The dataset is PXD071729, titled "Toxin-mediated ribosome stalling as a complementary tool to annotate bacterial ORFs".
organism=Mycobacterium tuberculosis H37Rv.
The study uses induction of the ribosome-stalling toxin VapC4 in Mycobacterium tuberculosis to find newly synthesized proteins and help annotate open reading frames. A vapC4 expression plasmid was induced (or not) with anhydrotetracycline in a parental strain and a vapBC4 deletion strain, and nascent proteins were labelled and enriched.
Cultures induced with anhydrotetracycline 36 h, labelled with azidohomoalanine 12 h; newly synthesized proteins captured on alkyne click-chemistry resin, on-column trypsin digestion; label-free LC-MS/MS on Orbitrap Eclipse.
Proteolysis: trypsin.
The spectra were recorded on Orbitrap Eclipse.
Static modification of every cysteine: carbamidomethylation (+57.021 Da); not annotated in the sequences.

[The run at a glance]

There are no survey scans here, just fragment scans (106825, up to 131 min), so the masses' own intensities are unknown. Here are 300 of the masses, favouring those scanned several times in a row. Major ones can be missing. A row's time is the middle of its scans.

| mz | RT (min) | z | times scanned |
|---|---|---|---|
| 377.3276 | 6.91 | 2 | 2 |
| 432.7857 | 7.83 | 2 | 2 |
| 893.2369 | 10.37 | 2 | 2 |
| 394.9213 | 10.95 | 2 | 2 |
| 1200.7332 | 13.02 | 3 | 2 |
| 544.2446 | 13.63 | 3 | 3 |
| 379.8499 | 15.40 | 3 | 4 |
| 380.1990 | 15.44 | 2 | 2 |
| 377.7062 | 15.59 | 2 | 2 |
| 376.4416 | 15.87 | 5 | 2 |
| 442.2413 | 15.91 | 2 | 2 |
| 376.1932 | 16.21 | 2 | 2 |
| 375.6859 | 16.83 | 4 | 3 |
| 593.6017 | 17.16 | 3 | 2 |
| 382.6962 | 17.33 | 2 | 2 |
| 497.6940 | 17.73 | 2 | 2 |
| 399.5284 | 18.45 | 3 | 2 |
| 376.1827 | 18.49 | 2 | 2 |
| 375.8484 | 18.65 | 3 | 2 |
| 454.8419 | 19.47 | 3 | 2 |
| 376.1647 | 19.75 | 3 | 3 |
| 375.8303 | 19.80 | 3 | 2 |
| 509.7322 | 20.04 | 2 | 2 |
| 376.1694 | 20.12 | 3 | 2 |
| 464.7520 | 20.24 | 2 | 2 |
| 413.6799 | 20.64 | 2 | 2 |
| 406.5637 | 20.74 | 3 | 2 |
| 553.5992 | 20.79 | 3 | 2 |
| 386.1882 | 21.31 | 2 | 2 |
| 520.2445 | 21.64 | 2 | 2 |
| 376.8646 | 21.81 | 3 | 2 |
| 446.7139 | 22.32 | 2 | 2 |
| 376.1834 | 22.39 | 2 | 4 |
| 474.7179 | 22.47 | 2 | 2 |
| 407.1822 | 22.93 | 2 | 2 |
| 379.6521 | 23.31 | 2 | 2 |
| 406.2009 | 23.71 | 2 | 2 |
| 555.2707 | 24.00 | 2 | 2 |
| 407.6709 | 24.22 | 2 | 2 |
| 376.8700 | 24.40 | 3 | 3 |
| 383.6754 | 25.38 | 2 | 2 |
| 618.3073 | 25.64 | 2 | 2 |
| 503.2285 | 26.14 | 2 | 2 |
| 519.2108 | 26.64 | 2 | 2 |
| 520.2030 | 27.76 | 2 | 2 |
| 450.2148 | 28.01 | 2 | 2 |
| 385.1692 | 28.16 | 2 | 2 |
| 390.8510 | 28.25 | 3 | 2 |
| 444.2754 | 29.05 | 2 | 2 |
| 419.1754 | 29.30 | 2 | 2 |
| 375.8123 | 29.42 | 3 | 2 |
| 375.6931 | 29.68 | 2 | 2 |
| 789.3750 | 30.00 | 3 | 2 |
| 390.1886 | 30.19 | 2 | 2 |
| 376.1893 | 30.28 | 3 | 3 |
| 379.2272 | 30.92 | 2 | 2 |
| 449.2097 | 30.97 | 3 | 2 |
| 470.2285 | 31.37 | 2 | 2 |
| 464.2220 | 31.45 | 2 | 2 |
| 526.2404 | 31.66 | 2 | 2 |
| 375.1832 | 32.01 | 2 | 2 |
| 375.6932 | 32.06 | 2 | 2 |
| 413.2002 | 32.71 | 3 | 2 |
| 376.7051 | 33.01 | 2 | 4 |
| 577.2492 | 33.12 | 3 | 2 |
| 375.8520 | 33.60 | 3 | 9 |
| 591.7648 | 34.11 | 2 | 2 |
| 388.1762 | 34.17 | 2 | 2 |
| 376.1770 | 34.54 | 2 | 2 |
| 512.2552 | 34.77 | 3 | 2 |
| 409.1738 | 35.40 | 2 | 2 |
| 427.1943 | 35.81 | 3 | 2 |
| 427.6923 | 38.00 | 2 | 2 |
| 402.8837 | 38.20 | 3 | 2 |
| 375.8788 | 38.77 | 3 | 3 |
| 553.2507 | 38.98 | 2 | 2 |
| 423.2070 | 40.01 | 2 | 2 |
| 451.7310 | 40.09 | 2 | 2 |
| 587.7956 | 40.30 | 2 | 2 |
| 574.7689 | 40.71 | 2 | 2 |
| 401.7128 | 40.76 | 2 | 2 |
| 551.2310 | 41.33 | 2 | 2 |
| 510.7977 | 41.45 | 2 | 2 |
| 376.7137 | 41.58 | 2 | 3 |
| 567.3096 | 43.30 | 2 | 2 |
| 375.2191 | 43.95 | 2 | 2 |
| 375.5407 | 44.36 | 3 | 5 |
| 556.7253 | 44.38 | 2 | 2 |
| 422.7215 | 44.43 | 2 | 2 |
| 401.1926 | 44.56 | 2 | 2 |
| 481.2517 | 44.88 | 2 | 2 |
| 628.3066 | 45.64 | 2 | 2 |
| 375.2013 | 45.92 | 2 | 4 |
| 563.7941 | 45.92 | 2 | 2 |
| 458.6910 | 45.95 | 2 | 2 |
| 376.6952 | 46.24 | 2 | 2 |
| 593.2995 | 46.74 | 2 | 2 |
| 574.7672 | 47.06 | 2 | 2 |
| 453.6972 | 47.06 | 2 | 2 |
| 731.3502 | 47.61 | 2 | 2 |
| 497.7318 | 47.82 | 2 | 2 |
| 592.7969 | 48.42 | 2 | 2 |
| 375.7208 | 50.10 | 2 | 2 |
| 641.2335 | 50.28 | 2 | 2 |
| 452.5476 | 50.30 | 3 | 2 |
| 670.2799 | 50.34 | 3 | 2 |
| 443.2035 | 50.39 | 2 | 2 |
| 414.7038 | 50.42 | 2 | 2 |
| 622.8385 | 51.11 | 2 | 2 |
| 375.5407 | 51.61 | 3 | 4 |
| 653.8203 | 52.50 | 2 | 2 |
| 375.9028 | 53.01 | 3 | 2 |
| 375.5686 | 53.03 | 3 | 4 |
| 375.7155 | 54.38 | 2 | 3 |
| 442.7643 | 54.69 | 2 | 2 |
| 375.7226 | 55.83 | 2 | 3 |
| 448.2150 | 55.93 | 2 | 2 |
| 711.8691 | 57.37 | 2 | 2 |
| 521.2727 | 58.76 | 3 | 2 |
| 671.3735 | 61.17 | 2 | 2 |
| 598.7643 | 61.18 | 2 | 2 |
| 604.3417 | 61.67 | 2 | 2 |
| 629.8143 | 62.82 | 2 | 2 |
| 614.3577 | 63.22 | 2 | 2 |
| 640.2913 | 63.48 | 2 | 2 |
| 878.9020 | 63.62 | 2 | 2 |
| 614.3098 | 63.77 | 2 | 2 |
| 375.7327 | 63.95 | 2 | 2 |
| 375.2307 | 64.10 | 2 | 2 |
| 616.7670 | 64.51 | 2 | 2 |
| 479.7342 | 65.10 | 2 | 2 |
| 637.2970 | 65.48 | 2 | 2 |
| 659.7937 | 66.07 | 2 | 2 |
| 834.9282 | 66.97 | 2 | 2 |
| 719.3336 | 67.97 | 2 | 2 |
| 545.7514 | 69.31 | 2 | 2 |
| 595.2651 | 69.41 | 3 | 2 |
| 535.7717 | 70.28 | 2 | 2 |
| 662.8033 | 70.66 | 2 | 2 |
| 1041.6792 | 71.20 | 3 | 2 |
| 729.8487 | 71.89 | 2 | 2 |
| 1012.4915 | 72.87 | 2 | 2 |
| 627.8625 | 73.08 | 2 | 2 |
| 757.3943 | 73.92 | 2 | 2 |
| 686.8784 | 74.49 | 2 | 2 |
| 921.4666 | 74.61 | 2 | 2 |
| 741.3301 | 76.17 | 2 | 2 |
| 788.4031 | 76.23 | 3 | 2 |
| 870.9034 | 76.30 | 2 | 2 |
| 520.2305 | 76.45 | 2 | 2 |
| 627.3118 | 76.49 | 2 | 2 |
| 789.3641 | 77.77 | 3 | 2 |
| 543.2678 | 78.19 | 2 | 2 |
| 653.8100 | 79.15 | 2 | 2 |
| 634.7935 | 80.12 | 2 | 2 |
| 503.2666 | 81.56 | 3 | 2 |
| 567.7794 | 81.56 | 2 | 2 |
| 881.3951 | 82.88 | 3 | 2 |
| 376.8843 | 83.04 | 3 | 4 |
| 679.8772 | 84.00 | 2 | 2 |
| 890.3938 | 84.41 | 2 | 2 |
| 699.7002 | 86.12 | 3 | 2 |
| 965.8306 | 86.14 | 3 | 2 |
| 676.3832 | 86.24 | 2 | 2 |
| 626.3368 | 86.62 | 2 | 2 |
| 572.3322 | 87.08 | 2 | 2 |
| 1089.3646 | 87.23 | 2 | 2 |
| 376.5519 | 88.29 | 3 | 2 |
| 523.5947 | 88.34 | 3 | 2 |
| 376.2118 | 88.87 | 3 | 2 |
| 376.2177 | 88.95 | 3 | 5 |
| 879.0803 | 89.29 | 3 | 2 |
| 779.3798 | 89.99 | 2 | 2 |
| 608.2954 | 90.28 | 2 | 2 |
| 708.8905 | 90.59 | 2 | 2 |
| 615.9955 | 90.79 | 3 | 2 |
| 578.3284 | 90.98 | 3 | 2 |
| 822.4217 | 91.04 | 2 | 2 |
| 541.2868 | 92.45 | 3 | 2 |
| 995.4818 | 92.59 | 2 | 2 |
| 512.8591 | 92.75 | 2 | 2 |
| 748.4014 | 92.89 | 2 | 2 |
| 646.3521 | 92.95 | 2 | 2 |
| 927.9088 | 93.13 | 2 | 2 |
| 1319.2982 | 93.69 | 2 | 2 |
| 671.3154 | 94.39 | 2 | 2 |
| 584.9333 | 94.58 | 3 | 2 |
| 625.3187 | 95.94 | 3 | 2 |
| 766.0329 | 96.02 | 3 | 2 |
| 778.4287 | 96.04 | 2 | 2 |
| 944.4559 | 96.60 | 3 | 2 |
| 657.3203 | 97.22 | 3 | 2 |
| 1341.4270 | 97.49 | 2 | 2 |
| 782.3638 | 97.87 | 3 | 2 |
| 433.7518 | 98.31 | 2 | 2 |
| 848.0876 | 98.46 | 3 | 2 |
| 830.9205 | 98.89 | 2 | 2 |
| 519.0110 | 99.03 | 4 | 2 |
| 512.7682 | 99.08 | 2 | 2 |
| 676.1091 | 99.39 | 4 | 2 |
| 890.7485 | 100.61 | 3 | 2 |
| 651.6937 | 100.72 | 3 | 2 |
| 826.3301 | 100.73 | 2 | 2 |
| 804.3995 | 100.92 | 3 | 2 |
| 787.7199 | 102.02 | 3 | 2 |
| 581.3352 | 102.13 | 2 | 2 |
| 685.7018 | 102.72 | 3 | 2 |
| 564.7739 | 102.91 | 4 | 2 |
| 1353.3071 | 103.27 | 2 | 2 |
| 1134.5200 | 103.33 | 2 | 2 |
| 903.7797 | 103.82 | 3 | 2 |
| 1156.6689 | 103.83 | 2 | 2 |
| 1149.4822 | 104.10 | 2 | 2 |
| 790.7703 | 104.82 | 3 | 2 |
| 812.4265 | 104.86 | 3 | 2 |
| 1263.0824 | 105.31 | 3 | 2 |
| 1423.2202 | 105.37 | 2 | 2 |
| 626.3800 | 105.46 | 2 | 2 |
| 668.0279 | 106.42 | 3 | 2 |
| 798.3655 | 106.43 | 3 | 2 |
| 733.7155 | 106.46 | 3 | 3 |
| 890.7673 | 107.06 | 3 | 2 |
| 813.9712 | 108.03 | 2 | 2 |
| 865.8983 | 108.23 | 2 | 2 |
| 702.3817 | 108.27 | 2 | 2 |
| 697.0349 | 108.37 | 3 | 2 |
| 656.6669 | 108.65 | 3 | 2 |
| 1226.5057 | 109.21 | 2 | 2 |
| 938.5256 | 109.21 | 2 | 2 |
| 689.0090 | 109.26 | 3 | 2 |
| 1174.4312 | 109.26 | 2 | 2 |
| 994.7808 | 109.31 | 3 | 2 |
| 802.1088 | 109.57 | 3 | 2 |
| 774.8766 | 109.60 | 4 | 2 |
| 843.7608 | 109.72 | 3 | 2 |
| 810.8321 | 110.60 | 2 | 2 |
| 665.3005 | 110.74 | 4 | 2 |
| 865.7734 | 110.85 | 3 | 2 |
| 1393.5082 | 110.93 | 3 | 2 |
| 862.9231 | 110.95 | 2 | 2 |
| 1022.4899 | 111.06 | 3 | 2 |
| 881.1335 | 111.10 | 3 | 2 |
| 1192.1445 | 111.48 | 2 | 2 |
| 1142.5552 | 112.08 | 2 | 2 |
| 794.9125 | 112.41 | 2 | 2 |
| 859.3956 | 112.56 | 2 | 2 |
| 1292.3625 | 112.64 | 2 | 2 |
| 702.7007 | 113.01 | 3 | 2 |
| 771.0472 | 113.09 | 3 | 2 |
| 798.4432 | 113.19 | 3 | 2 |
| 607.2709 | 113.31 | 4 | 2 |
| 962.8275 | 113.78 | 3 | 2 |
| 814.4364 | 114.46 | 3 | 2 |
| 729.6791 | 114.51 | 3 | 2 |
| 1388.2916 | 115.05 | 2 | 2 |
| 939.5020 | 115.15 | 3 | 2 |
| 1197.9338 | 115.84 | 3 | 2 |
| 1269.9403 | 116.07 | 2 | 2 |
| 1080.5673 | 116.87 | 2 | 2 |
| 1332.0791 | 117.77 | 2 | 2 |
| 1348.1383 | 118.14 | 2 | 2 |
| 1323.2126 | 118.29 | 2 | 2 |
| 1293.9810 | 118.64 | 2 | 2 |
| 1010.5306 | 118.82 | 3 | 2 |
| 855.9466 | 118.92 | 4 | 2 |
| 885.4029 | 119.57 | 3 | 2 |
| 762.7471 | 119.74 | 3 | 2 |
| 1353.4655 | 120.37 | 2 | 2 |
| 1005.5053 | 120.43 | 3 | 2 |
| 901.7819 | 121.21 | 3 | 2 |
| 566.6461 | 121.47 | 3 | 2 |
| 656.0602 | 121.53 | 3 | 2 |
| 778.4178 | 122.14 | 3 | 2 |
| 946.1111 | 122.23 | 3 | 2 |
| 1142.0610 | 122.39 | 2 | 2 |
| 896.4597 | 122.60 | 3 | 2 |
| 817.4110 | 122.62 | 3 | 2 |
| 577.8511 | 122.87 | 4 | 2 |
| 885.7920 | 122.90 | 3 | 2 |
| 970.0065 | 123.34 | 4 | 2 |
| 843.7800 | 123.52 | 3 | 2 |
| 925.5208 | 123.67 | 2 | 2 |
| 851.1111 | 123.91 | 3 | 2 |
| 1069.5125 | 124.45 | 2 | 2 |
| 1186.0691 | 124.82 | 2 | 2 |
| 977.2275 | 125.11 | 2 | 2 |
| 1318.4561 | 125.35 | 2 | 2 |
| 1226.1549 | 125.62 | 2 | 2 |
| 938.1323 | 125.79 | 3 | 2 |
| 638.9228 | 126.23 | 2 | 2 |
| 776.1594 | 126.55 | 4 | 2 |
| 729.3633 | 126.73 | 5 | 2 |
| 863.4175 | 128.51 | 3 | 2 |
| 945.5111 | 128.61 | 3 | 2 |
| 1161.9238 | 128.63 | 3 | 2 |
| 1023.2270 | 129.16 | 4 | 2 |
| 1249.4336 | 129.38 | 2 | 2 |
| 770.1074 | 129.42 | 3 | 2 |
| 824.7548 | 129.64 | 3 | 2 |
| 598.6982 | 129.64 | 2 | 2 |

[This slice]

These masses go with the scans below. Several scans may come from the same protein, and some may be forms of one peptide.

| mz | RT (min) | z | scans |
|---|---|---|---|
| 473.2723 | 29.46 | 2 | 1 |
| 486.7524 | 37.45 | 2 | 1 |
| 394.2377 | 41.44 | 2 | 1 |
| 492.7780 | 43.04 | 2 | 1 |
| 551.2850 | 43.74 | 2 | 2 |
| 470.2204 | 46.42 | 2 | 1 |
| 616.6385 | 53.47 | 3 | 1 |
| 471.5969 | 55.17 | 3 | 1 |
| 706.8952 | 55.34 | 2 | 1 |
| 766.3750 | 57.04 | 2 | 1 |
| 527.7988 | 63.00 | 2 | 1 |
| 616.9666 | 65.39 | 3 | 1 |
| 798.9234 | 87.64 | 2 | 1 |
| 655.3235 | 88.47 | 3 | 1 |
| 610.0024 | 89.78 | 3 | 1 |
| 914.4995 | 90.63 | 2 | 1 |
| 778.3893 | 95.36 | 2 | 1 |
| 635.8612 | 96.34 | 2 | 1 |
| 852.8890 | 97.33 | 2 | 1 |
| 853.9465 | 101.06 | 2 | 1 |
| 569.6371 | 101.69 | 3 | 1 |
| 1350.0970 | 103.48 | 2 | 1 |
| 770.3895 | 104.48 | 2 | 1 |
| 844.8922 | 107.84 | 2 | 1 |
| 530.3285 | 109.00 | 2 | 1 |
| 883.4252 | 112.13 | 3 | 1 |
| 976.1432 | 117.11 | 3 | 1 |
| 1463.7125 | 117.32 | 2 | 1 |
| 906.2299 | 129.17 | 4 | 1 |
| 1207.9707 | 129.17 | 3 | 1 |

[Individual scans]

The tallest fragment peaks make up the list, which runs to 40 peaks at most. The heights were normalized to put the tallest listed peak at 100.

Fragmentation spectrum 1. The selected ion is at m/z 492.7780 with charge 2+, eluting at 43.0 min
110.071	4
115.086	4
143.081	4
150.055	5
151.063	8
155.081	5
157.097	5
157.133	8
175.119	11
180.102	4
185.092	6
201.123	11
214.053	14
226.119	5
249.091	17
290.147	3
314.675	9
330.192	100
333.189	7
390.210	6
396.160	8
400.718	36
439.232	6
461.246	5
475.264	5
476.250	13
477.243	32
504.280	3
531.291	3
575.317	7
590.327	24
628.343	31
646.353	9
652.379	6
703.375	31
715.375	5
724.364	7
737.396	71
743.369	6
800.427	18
Labelled peaks:
175.119	y1
504.280	y4
575.317	y5
646.353	y6
703.375	y7
800.427	y8
400.718	y8++
628.343	y6-H2O
314.675	y6-H2O++
157.133	a2
226.119	int PGA
Ranking:
1. AIPGAAETVR	confident, 99%
From: Haloacid dehalogenase-like hydrolase domain-containing protein 2 (Rv1225c, O33221)
Likely interfering peptide: TM(+15.99)FISGASR (2+), giving b2 249.091, y3 333.189, y4 390.210, b3 396.160, y5 477.243, y6 590.327, y7 737.396

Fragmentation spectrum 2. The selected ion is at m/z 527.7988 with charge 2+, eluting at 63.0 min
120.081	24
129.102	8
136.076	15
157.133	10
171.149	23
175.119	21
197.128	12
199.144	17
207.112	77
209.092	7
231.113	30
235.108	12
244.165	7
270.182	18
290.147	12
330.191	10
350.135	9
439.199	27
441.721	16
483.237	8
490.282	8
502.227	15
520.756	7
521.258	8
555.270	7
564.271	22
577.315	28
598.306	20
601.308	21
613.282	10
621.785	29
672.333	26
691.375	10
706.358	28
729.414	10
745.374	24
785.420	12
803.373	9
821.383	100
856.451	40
Labelled peaks:
175.119	y1
290.147	y2
502.227	y4
672.333	y6
785.420	y7
856.451	y8
199.144	b2
270.182	b3
171.149	a2
Ranking:
1. VVAIAVPDDR	confident, 99%
From: 4-hydroxyphenylalkanoate adenylyltransferase (fadD29, P95141)
Likely interfering peptide: SFDESMALR (2+), giving b2 235.108, b3 350.135, y4 490.282, y5 577.315, y6 706.358, y7 821.383

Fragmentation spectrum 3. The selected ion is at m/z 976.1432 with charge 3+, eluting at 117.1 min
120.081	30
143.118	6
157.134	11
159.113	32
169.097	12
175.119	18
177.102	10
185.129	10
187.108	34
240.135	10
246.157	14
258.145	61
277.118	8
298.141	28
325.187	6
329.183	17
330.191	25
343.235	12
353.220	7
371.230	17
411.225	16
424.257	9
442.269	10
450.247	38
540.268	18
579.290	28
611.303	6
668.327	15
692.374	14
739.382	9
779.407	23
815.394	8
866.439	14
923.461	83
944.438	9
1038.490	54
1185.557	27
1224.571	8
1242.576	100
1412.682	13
Labelled peaks:
175.119	y1
246.157	y2
450.247	y4
579.290	y5
692.374	y6
779.407	y7
866.439	y8
923.461	y9
1038.490	y10
1185.557	y11
1242.576	y12
1412.682	y14
187.108	b2
258.145	b3
371.230	b4
442.269	b5
1224.571	y12-H2O
169.097	b2-H2O
240.135	b3-H2O
353.220	b4-H2O
424.257	b5-H2O
159.113	a2
343.235	a4
157.134	int AI-CO
185.129	int AI
277.118	int FE
298.141	int PAE
411.225	int PAEL
540.268	int PAELE
120.081	imm(F)
Ranking:
1. SVAIAPAELEGAFEEGIGFDGSSIEGFAR	confident, 99%
From: Glutamine synthetase (glnA2, P9WN37)

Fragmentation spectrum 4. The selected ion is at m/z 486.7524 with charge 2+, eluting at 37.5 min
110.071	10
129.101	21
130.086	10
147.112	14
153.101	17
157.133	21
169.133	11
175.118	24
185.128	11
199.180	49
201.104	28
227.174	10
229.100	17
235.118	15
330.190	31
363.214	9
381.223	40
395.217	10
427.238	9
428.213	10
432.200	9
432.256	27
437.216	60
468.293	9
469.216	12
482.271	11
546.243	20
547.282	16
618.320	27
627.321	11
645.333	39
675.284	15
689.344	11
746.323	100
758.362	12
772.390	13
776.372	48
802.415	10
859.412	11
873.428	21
Labelled peaks:
147.112	y1
381.223	y3
482.271	y4
645.333	y5
776.372	y6
873.428	y7
437.216	y7++
129.101	y1-H2O
130.086	y1-NH3
363.214	y3-H2O
627.321	y5-H2O
758.362	y6-H2O
428.213	y7-H2O++
169.133	a2
110.071	imm(H)
Ranking:
1. VPMYTPHK	confident, 99%
From: Glutamine synthetase (glnA2, P9WN37)

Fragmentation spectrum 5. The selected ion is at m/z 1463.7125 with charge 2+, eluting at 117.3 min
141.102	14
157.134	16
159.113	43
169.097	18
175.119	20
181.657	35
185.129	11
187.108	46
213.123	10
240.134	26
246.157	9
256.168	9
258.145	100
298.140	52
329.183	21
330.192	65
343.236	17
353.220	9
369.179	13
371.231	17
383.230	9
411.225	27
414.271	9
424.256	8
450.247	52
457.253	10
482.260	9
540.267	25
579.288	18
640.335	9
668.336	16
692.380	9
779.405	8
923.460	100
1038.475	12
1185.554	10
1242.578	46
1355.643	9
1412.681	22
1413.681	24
Same neutral mass as scan 3, in a different charge state and at about the same time. Shared peaks include scan 3's y5, y6, y7, y9, y10, y11, y12 and y14.
Labelled peaks:
175.119	y1
246.157	y2
450.247	y4
579.288	y5
692.380	y6
779.405	y7
923.460	y9
1038.475	y10
1185.554	y11
1242.578	y12
1355.643	y13
1412.681	y14
187.108	b2
258.145	b3
371.231	b4
169.097	b2-H2O
240.134	b3-H2O
353.220	b4-H2O
424.256	b5-H2O
159.113	a2
343.236	a4
157.134	int AI-CO
185.129	int AI
256.168	int AIA
298.140	int PAE
369.179	int APAE
411.225	int PAEL
540.267	int PAELE
1413.681	y14 13C
Ranking:
1. SVAIAPAELEGAFEEGIGFDGSSIEGFAR	confident, 99%
From: Glutamine synthetase (glnA2, P9WN37)

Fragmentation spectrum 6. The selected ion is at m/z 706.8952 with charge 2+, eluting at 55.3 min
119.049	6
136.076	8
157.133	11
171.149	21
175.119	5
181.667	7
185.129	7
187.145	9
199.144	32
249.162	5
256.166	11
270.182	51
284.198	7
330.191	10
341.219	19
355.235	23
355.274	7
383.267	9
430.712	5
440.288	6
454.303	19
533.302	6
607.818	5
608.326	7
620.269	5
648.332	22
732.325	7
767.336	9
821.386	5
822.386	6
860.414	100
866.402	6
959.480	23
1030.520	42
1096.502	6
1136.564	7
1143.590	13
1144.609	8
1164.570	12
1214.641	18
Relative to scan 2, the neutral mass is about 358.19 Da heavier. The peaks in common include that scan's b2 and b3. Moved by the same mass: that scan's y1 to 533.302 (y4 here), y2 to 648.332 (y5 here), y4 to 860.414 (y7 here), y6 to 1030.520 (y9 here), y7 to 1143.590 (y10 here).
Labelled peaks:
533.302	y4
648.332	y5
860.414	y7
430.712	y7++
959.480	y8
1030.520	y9
1143.590	y10
1214.641	y11
607.818	y11++
199.144	b2
270.182	b3
383.267	b4
454.303	b5
171.149	a2
355.274	a4
157.133	int AI-CO
185.129	int AI
256.166	int AIA
284.198	int VAI
355.235	int VAIA
Ranking:
1. VVAIAVPDDRTEK	confident, 99%
From: 4-hydroxyphenylalkanoate adenylyltransferase (fadD29, P95141)

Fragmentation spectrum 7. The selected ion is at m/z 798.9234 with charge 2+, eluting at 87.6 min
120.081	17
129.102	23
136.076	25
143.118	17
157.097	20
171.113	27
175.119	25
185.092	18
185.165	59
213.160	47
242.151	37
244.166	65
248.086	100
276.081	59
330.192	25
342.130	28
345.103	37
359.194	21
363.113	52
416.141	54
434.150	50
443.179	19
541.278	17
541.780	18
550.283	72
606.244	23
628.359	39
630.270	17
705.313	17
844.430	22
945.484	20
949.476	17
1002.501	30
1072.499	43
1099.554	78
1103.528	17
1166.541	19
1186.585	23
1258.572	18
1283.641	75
Labelled peaks:
175.119	y1
628.359	y5
844.430	y7
945.484	y8
1002.501	y9
1099.554	y10
550.283	y10++
1186.585	y11
1283.641	y12
213.160	b2
541.278	y10-H2O++
185.165	a2
541.780	y10-H2O++ 13C
Ranking:
1. LVTPSPGTSEGPWLR	confident, 99%
From: 4-hydroxyphenylalkanoate adenylyltransferase (fadD29, P95141)

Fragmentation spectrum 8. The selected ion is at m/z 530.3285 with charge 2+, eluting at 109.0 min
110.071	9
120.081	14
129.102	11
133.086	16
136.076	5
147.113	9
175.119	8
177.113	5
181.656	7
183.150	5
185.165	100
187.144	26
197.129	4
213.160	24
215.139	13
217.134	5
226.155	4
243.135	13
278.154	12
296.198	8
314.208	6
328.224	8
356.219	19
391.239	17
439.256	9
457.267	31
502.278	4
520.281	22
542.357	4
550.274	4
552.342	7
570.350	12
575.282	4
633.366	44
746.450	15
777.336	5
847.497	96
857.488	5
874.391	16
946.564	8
Labelled peaks:
147.113	y1
278.154	y2
391.239	y3
520.281	y4
633.366	y5
746.450	y6
847.497	y7
946.564	y8
213.160	b2
314.208	b3
129.102	y1-H2O
296.198	b3-H2O
185.165	a2
187.144	int TI-CO
197.129	int TI-H2O
215.139	int TI
243.135	int IE
328.224	int TII
356.219	int IIE
457.267	int TIIE
Ranking:
1. LVTIIELMK	confident, 99%
From: 4-hydroxyphenylalkanoate adenylyltransferase (fadD29, P95141)

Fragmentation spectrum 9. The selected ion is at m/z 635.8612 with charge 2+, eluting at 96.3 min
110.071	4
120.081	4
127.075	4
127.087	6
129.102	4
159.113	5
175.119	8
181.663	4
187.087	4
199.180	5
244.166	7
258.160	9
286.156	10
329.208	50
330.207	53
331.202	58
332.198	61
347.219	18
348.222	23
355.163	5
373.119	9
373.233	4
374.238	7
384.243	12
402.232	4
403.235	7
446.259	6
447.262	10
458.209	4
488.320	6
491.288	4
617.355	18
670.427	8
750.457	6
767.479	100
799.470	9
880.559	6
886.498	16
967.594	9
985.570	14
Labelled peaks:
175.119	y1
488.320	y4
799.470	y7
886.498	y8
985.570	y9
286.156	b2
258.160	a2
Ranking:
1. VWVSPVDTIVR	fairly confident, 90%
From: Nitrogen regulatory protein P-II (glnB, P9WN31)

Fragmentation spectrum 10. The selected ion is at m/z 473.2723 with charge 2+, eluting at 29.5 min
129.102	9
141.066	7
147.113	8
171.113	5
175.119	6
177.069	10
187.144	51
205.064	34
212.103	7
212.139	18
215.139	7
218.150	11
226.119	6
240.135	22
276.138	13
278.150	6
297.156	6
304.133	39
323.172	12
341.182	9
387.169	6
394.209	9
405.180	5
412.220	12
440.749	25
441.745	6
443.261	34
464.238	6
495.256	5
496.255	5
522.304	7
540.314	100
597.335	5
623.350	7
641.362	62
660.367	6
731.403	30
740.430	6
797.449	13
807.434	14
Labelled peaks:
147.113	y1
218.150	y2
660.367	y7
731.403	y8
215.139	b2
129.102	y1-H2O
187.144	a2
Ranking:
1. TIAAGNTVAK	fairly confident, 90%
From: Putative diacyglycerol O-acyltransferase Rv1760 (Rv1760, P9WKB9) (or a close relative)

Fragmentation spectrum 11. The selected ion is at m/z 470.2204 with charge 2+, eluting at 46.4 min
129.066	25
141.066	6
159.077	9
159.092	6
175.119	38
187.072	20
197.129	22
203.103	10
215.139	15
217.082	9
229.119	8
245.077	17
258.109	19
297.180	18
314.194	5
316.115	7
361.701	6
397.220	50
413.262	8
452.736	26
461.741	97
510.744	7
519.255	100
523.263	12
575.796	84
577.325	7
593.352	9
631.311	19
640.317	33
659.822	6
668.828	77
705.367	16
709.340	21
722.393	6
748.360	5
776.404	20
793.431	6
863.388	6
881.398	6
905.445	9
Labelled peaks:
175.119	y1
523.263	y4
709.340	y5
203.103	a2
159.092	imm(W)
Ranking:
1. TEWANYR	fairly confident, 90%
From: Glutamine synthetase (glnA2, P9WN37)
Likely interfering peptide: AGEIDEAEYVRR (3+), giving b2 129.066, b3 258.109, y4 593.352, y5 722.393, y6 793.431

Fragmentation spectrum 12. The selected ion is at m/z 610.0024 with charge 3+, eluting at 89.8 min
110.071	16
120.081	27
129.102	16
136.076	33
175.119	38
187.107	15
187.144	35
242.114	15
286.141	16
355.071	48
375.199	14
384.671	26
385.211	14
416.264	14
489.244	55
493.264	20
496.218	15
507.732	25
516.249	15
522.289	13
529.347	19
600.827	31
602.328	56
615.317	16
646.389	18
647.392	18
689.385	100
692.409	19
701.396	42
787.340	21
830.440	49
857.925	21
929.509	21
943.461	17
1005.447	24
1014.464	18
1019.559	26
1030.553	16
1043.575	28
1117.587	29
Labelled peaks:
493.264	y5
689.385	y7
1043.575	y11
522.289	y11++
286.141	b3
385.211	b4
615.317	b6
129.102	y1-H2O
187.107	y2-NH3
929.509	y10-NH3
242.114	int PGS
Ranking:
1. VADVVMVAPGSIPVTTSGK	fairly confident, 90%
From: 4-hydroxyphenylalkanoate adenylyltransferase (fadD29, P95141)
Likely interfering peptide: LPEYAHSTVEVLNAER (3+), giving y1 175.119, y3 375.199, y4 489.244, y5 602.328, y6 701.396, y7 830.440, y9 1030.553, y10 1117.587

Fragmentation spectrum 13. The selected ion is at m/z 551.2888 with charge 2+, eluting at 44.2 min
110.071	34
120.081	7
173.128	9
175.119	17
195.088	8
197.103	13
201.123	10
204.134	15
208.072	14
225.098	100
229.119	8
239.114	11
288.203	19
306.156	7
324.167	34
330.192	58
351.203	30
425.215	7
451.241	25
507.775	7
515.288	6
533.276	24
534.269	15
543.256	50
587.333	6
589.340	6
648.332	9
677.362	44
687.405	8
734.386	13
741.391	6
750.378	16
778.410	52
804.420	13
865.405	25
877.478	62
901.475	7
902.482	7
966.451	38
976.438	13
Labelled peaks:
175.119	y1
288.203	y2
677.362	y5
778.410	y6
877.478	y7
507.775	y8++
225.098	b2
324.167	b3
425.215	b4
306.156	b3-H2O
197.103	a2
173.128	int VT-CO
201.123	int VT
110.071	imm(H)
Ranking:
1. SHVTPYELR	confident, 99%
From: Glutamine synthetase (glnA2, P9WN37)

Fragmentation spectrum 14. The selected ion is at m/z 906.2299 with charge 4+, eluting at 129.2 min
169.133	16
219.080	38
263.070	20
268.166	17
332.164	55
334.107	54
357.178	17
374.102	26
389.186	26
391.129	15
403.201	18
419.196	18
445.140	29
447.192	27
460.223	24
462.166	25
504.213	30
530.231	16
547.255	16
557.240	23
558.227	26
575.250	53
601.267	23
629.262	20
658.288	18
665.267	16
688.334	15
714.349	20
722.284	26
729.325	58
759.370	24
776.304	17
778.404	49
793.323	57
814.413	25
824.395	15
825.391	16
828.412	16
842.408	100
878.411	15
Labelled peaks:
828.412	y8
Ranking:
1. QIAEALGAAGIPVAADDVITAGVLTAEYLHGAYPGAR	tentative, 55%
From: Haloacid dehalogenase-like hydrolase domain-containing protein 2 (Rv1225c, O33221), if the peptide is right

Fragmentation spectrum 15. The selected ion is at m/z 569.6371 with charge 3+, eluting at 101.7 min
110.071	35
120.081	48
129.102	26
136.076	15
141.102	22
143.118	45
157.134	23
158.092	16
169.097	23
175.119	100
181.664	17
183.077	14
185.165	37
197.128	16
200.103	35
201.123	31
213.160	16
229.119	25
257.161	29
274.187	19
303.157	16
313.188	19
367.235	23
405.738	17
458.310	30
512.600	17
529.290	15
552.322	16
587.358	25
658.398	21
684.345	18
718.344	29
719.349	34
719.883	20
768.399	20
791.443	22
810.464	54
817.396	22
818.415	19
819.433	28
Labelled peaks:
175.119	y1
274.187	y2
458.310	y4
587.358	y5
791.443	y7
818.415	y15++
200.103	b2
313.188	b3
158.092	y1-NH3
257.161	y2-NH3
183.077	b2-NH3
120.081	imm(F)
Ranking:
1. AQISSAPNFGFELAVR	confident, 99%
From: 4-hydroxyphenylalkanoate adenylyltransferase (fadD29, P95141)

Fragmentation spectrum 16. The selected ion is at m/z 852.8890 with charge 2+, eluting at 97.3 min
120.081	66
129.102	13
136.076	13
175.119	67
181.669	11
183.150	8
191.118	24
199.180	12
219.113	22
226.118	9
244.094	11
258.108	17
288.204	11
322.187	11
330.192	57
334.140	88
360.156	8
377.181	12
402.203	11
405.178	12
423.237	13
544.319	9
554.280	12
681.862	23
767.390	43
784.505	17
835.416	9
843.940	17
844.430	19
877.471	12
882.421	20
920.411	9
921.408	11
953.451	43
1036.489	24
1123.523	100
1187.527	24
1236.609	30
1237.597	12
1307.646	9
Labelled peaks:
175.119	y1
322.187	y2
423.237	y3
554.280	y4
767.390	y6
882.421	y7
953.451	y8
1187.527	y10
219.113	b2
334.140	b3
405.178	b4
1036.489	y9-CH4SO
1123.523	y10-CH4SO
1236.609	y11-CH4SO
1307.646	y12-CH4SO
191.118	a2
377.181	a4
258.108	int ADA
120.081	imm(F)
Ranking:
1. FADALSM(+15.99)ADNVMTFR	confident, 99%
From: Glutamine synthetase (glnA2, P9WN37)

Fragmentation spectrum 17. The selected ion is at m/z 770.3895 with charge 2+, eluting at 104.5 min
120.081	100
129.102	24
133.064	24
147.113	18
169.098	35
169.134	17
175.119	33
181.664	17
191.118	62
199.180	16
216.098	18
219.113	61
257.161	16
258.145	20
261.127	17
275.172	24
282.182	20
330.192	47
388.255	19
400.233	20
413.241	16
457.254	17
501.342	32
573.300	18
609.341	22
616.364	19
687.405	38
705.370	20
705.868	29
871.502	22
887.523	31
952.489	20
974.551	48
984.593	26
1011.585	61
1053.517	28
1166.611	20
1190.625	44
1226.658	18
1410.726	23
Labelled peaks:
147.113	y1
275.172	y2
388.255	y3
501.342	y4
616.364	y5
687.405	y6
887.523	y8
974.551	y9
1190.625	y11
219.113	b2
129.102	y1-H2O
257.161	y2-H2O
258.145	y2-NH3
191.118	a2
413.241	int LADL
120.081	imm(F)
Ranking:
1. FAMSESSLADLLQK	confident, 99%
From: 4-hydroxyphenylalkanoate adenylyltransferase (fadD29, P95141)

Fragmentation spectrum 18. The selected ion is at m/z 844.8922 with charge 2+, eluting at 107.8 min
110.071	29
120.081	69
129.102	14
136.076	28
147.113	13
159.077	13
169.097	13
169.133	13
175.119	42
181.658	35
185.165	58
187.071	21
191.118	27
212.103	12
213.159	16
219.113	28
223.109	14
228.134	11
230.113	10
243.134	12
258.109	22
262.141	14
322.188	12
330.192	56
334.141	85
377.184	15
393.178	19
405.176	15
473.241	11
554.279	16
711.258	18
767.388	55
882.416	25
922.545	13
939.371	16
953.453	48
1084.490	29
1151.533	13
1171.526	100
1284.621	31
Compared with scan 16, the neutral mass is about 15.99 Da lighter. Recurring here: scan 16's b3, b4, y1, y2, y4, y6, y7 and y8. Moved by the same mass: that scan's y10 to 1171.526.
Labelled peaks:
175.119	y1
322.188	y2
554.279	y4
767.388	y6
882.416	y7
953.453	y8
1084.490	y9
1171.526	y10
1284.621	y11
219.113	b2
334.141	b3
405.176	b4
191.118	a2
377.184	a4
159.077	int AD-CO
187.071	int AD
258.109	int ADA
120.081	imm(F)
Ranking:
1. FADALSMADNVMTFR	confident, 99%
From: Glutamine synthetase (glnA2, P9WN37)

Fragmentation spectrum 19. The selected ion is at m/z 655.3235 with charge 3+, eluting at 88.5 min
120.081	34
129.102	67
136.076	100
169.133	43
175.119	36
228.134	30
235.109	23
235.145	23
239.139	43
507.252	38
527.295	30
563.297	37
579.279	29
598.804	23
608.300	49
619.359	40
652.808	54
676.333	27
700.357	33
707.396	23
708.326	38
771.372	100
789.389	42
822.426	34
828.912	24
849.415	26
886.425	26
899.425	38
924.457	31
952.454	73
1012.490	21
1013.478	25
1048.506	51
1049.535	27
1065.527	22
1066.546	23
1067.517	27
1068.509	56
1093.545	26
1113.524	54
Labelled peaks:
175.119	y1
507.252	y5
608.300	y6
771.372	y7
899.425	y8
789.389	b7
952.454	b8
1065.527	b9
579.279	y10-H2O++
1048.506	b9-NH3
886.425	b16-H2O++
924.457	a8
235.109	int AY
120.081	imm(F)
136.076	imm(Y)
Ranking:
1. FERPSTAYLQYTSGSTR	fairly confident, 90%
From: 4-hydroxyphenylalkanoate adenylyltransferase (fadD29, P95141)

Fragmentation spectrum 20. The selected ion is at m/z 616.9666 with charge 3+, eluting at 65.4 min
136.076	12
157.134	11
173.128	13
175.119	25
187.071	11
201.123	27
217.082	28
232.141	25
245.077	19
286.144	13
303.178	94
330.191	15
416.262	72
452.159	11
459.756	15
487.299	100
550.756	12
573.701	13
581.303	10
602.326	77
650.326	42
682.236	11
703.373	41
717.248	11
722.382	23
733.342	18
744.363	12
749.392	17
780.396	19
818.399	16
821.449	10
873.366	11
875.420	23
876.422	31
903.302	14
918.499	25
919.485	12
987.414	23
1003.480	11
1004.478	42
Labelled peaks:
175.119	y1
650.326	y6
749.392	y7
873.366	b9
987.414	b10
550.756	b11++
136.076	imm(Y)
Ranking:
1. RAEN(+0.98)GSEGANLVSYGAPR	tentative, 40%
From: 4-hydroxyphenylalkanoate adenylyltransferase (fadD29, P95141), if the peptide is right

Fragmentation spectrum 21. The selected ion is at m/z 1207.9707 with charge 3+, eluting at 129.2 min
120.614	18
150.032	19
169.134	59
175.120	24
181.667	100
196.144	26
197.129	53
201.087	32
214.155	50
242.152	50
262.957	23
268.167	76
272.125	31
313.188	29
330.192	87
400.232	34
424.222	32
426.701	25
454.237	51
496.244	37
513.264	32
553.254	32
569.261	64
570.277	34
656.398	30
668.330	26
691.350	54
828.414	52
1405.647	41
Labelled peaks:
175.120	y1
400.232	y4
691.350	y7
828.414	y8
242.152	b2
313.188	b3
513.264	b5
424.222	b4-H2O
496.244	b5-NH3
214.155	a2
268.167	int GIP
272.125	int AEA
569.261	int PVAADD
Ranking:
1. QIAEALGAAGIPVAADDVITAGVLTAEYLHGAYPGAR	tentative, 60%
From: Haloacid dehalogenase-like hydrolase domain-containing protein 2 (Rv1225c, O33221), if the peptide is right

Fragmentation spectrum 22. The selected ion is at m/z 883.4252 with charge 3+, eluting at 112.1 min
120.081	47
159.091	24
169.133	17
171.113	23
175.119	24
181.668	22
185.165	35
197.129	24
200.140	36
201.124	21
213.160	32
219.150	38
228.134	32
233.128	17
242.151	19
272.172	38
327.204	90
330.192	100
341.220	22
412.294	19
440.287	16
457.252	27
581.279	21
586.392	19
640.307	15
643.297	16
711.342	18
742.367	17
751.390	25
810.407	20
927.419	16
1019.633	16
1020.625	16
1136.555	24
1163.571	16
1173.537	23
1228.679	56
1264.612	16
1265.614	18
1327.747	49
Labelled peaks:
175.119	y1
581.279	y4
751.390	y6
1136.555	y10
1264.612	y11
159.091	imm(W)
1265.614	y11 13C
Ranking:
1. MENPAGTVGEIWVQGDNVGLGYWR	tentative, 60%
From: 4-hydroxyphenylalkanoate adenylyltransferase (fadD29, P95141), if the peptide is right

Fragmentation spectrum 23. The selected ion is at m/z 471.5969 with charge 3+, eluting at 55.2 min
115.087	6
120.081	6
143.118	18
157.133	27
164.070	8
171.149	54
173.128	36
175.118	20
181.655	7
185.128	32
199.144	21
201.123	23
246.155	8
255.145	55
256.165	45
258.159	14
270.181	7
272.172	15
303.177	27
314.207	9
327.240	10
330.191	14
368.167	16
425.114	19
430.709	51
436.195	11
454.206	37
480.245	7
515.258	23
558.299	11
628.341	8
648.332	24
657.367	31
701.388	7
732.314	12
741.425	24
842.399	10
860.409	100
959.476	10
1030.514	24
The same neutral mass as scan 6, in a different charge state and at about the same time. Recurring here: that scan's b2, b3, y5, y7, y7++, y8 and y9.
Labelled peaks:
648.332	y5
860.409	y7
430.709	y7++
959.476	y8
480.245	y8++
1030.514	y9
199.144	b2
270.181	b3
842.399	y7-H2O
171.149	a2
256.165	int AIA
Ranking:
1. VVAIAVPDDRTEK	confident, 99%
From: 4-hydroxyphenylalkanoate adenylyltransferase (fadD29, P95141)

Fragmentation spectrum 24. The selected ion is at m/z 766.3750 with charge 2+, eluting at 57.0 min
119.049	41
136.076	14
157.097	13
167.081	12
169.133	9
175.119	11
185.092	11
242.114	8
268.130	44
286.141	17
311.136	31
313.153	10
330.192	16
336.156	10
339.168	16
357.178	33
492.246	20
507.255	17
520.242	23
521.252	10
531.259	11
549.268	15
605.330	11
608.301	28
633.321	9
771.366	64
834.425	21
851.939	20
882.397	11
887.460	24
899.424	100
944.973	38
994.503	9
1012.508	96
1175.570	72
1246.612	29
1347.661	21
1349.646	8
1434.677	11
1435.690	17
Against scan 19, the neutral mass is about 432.21 Da lighter. Shared peaks include scan 19's y1, y5, y6, y7 and y8. Shifted by that mass: scan 19's b7 to 357.178 (b4 here), b8 to 520.242 (b5 here), b9 to 633.321 (b6 here).
Labelled peaks:
175.119	y1
507.255	y5
608.301	y6
771.366	y7
899.424	y8
1012.508	y9
1175.570	y10
1246.612	y11
1347.661	y12
1434.677	y13
185.092	b2
286.141	b3
357.178	b4
520.242	b5
633.321	b6
882.397	y8-NH3
994.503	y9-H2O
167.081	b2-H2O
268.130	b3-H2O
339.168	b4-H2O
157.097	a2
492.246	a5
605.330	a6
336.156	int TAY
136.076	imm(Y)
1435.690	y13 13C
Ranking:
1. PSTAYLQYTSGSTR	confident, 99%
From: 4-hydroxyphenylalkanoate adenylyltransferase (fadD29, P95141) (or a close relative)

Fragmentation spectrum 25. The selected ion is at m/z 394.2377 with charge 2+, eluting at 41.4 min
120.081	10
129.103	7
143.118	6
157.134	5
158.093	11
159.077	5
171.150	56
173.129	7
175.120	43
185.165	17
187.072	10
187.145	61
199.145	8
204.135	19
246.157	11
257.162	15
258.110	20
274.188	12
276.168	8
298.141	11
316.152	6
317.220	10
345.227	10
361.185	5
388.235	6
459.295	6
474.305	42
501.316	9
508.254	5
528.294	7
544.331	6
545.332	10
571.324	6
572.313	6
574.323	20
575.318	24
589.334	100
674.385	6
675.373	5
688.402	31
Labelled peaks:
175.120	y1
274.188	y2
474.305	y4
589.334	y5
688.402	y6
199.145	b2
158.093	y1-NH3
257.162	y2-NH3
571.324	y5-H2O
171.150	a2
298.141	int DSI-H2O
316.152	int DSI
Ranking:
1. VVDSIVR	confident, 99%
From: Nitrogen regulatory protein P-II (glnB, P9WN31)

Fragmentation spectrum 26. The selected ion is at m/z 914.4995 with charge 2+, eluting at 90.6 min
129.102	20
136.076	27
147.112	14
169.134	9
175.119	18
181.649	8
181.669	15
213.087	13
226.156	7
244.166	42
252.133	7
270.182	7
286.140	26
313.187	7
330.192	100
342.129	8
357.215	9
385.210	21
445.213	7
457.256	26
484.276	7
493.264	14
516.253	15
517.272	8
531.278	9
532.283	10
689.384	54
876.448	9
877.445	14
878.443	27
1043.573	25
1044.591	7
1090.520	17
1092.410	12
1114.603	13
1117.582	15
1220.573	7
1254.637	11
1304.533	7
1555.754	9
Same neutral mass as scan 12, at another charge. Shared peaks include that scan's b3, b4, y5, y7 and y11.
Labelled peaks:
147.112	y1
493.264	y5
689.384	y7
1043.573	y11
1114.603	y12
286.140	b3
385.210	b4
484.276	b5
129.102	y1-H2O
357.215	a4
445.213	int DVVM
Ranking:
1. VADVVMVAPGSIPVTTSGK	fairly confident, 90%
From: 4-hydroxyphenylalkanoate adenylyltransferase (fadD29, P95141)

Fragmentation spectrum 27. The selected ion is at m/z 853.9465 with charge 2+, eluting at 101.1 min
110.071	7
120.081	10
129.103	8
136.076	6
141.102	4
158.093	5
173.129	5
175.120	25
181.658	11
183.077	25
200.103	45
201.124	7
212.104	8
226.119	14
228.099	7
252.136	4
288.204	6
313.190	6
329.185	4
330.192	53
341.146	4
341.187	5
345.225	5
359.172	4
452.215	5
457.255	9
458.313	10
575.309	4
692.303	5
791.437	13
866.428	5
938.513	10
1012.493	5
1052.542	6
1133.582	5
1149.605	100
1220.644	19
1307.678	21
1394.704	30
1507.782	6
Same neutral mass as scan 15, in a different charge state. Recurring here: scan 15's b2, b3, y1, y4 and y7.
Labelled peaks:
175.120	y1
345.225	y3
458.313	y4
791.437	y7
938.513	y8
1052.542	y9
1149.605	y10
575.309	y10++
1220.644	y11
1307.678	y12
1394.704	y13
1507.782	y14
200.103	b2
313.190	b3
158.093	y1-NH3
183.077	b2-NH3
173.129	int IS-CO
201.124	int IS
212.104	int PN
329.185	int QIS
359.172	int PNF
692.303	int PNFGFE
120.081	imm(F)
Ranking:
1. AQISSAPNFGFELAVR	confident, 99%
From: 4-hydroxyphenylalkanoate adenylyltransferase (fadD29, P95141)

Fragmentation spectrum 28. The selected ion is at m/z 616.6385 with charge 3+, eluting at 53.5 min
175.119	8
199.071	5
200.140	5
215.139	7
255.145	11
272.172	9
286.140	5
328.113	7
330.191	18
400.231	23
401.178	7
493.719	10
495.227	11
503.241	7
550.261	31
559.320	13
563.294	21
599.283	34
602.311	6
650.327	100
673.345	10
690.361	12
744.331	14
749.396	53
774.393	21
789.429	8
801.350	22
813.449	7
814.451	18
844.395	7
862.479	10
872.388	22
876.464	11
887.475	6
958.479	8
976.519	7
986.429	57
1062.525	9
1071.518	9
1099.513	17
Labelled peaks:
175.119	y1
272.172	y2
400.231	y4
563.294	y5
650.327	y6
749.396	y7
862.479	y8
976.519	y9
744.331	b7
801.350	b8
401.178	b8++
872.388	b9
986.429	b10
493.719	b10++
1099.513	b11
550.261	b11++
255.145	y2-NH3
844.395	a9
1071.518	a11
Ranking:
1. RAENGSEGANLVSYGAPR	confident, 99%
From: 4-hydroxyphenylalkanoate adenylyltransferase (fadD29, P95141)
Likely interfering peptide: VADASVMPSTVR (2+), giving b3 286.140, y5 559.320, y6 690.361, y7 789.429, y8 876.464, y10 1062.525

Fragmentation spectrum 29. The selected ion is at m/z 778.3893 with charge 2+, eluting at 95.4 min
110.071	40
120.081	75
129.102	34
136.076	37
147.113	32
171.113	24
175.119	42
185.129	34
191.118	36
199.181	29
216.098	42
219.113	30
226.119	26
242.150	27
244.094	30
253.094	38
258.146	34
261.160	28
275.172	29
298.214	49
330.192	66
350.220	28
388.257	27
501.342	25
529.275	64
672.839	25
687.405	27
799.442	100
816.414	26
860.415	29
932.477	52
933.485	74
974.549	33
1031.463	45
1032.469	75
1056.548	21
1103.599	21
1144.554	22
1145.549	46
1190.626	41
Relative to scan 17, the neutral mass is about 16.00 Da heavier. Shared peaks include that scan's b2, y1, y2, y3, y4, y6, y9 and y11.
Labelled peaks:
147.113	y1
275.172	y2
388.257	y3
501.342	y4
687.405	y6
974.549	y9
1103.599	y10
1190.626	y11
219.113	b2
129.102	y1-H2O
258.146	y2-NH3
191.118	a2
120.081	imm(F)
Ranking:
1. FAM(+15.99)SESSLADLLQK	confident, 99%
From: 4-hydroxyphenylalkanoate adenylyltransferase (fadD29, P95141)

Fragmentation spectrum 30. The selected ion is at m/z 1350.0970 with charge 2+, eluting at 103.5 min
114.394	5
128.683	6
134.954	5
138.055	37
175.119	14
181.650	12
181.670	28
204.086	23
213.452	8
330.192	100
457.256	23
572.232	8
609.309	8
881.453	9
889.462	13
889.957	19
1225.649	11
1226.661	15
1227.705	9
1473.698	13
Labelled peaks: no assignments
Ranking: not identified

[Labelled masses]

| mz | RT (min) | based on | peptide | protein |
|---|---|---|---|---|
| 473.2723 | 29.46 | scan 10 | TIAAGNTVAK | Rv1760 (or a close relative) |
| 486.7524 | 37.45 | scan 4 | VPMYTPHK | glnA2 |
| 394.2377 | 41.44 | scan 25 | VVDSIVR | glnB |
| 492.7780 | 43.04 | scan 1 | AIPGAAETVR | Haloacid dehalogenase-like hydrolase domain-containing protein 2 (O33221) |
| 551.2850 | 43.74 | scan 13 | SHVTPYELR | glnA2 |
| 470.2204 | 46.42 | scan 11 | TEWANYR | glnA2 |
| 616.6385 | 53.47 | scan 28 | RAENGSEGANLVSYGAPR | fadD29 |
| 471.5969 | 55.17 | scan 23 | VVAIAVPDDRTEK | fadD29 |
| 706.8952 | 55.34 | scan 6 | VVAIAVPDDRTEK | fadD29 |
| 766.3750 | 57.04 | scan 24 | PSTAYLQYTSGSTR | fadD29 (or a close relative) |
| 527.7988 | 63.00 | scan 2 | VVAIAVPDDR | fadD29 |
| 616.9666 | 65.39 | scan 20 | RAEN(+0.98)GSEGANLVSYGAPR (only a guess) | fadD29, if the peptide is right |
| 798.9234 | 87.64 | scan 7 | LVTPSPGTSEGPWLR | fadD29 |
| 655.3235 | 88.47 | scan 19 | FERPSTAYLQYTSGSTR | fadD29 |
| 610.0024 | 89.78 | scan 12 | VADVVMVAPGSIPVTTSGK | fadD29 |
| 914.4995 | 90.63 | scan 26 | VADVVMVAPGSIPVTTSGK | fadD29 |
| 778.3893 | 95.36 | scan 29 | FAM(+15.99)SESSLADLLQK | fadD29 |
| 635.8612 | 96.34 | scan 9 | VWVSPVDTIVR | glnB |
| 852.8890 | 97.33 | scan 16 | FADALSM(+15.99)ADNVMTFR | glnA2 |
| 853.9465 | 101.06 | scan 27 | AQISSAPNFGFELAVR | fadD29 |
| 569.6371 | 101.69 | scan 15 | AQISSAPNFGFELAVR | fadD29 |
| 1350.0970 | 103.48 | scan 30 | unlabelled | - |
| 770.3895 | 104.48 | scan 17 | FAMSESSLADLLQK | fadD29 |
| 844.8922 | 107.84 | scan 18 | FADALSMADNVMTFR | glnA2 |
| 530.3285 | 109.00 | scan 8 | LVTIIELMK | fadD29 |
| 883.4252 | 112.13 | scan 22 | MENPAGTVGEIWVQGDNVGLGYWR (uncertain) | fadD29, if the peptide is right |
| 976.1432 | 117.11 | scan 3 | SVAIAPAELEGAFEEGIGFDGSSIEGFAR | glnA2 |
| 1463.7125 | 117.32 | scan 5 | SVAIAPAELEGAFEEGIGFDGSSIEGFAR | glnA2 |
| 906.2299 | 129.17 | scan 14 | QIAEALGAAGIPVAADDVITAGVLTAEYLHGAYPGAR (uncertain) | Haloacid dehalogenase-like hydrolase domain-containing protein 2 (O33221), if the peptide is right |
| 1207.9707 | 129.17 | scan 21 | QIAEALGAAGIPVAADDVITAGVLTAEYLHGAYPGAR (uncertain) | Haloacid dehalogenase-like hydrolase domain-containing protein 2 (O33221), if the peptide is right |

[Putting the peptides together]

- Scans 2, 6, 7, 8, 12, 15, 17, 19, 23, 24, 26, 27, 28 and 29: 10 peptides of 4-hydroxyphenylalkanoate adenylyltransferase (fadD29, P95141). These scans cover residues 36-49, 200-216, 300-315, 401-418, 467-481, 527-548 and 579-597 of its 619 residues. 1 of the peptides could also come from a close relative. Scans 20 and 22 may belong here too.
- Scans 3, 4, 5, 11, 13, 16 and 18: 5 peptides of Glutamine synthetase (glnA2, P9WN37). These scans cover residues 33-61, 201-215, 322-329 and 426-441 of its 446 residues.
- Scans 9 and 25: 2 peptides of Nitrogen regulatory protein P-II (glnB, P9WN31). These scans cover residues 73-79 and 91-101 of its 112 residues.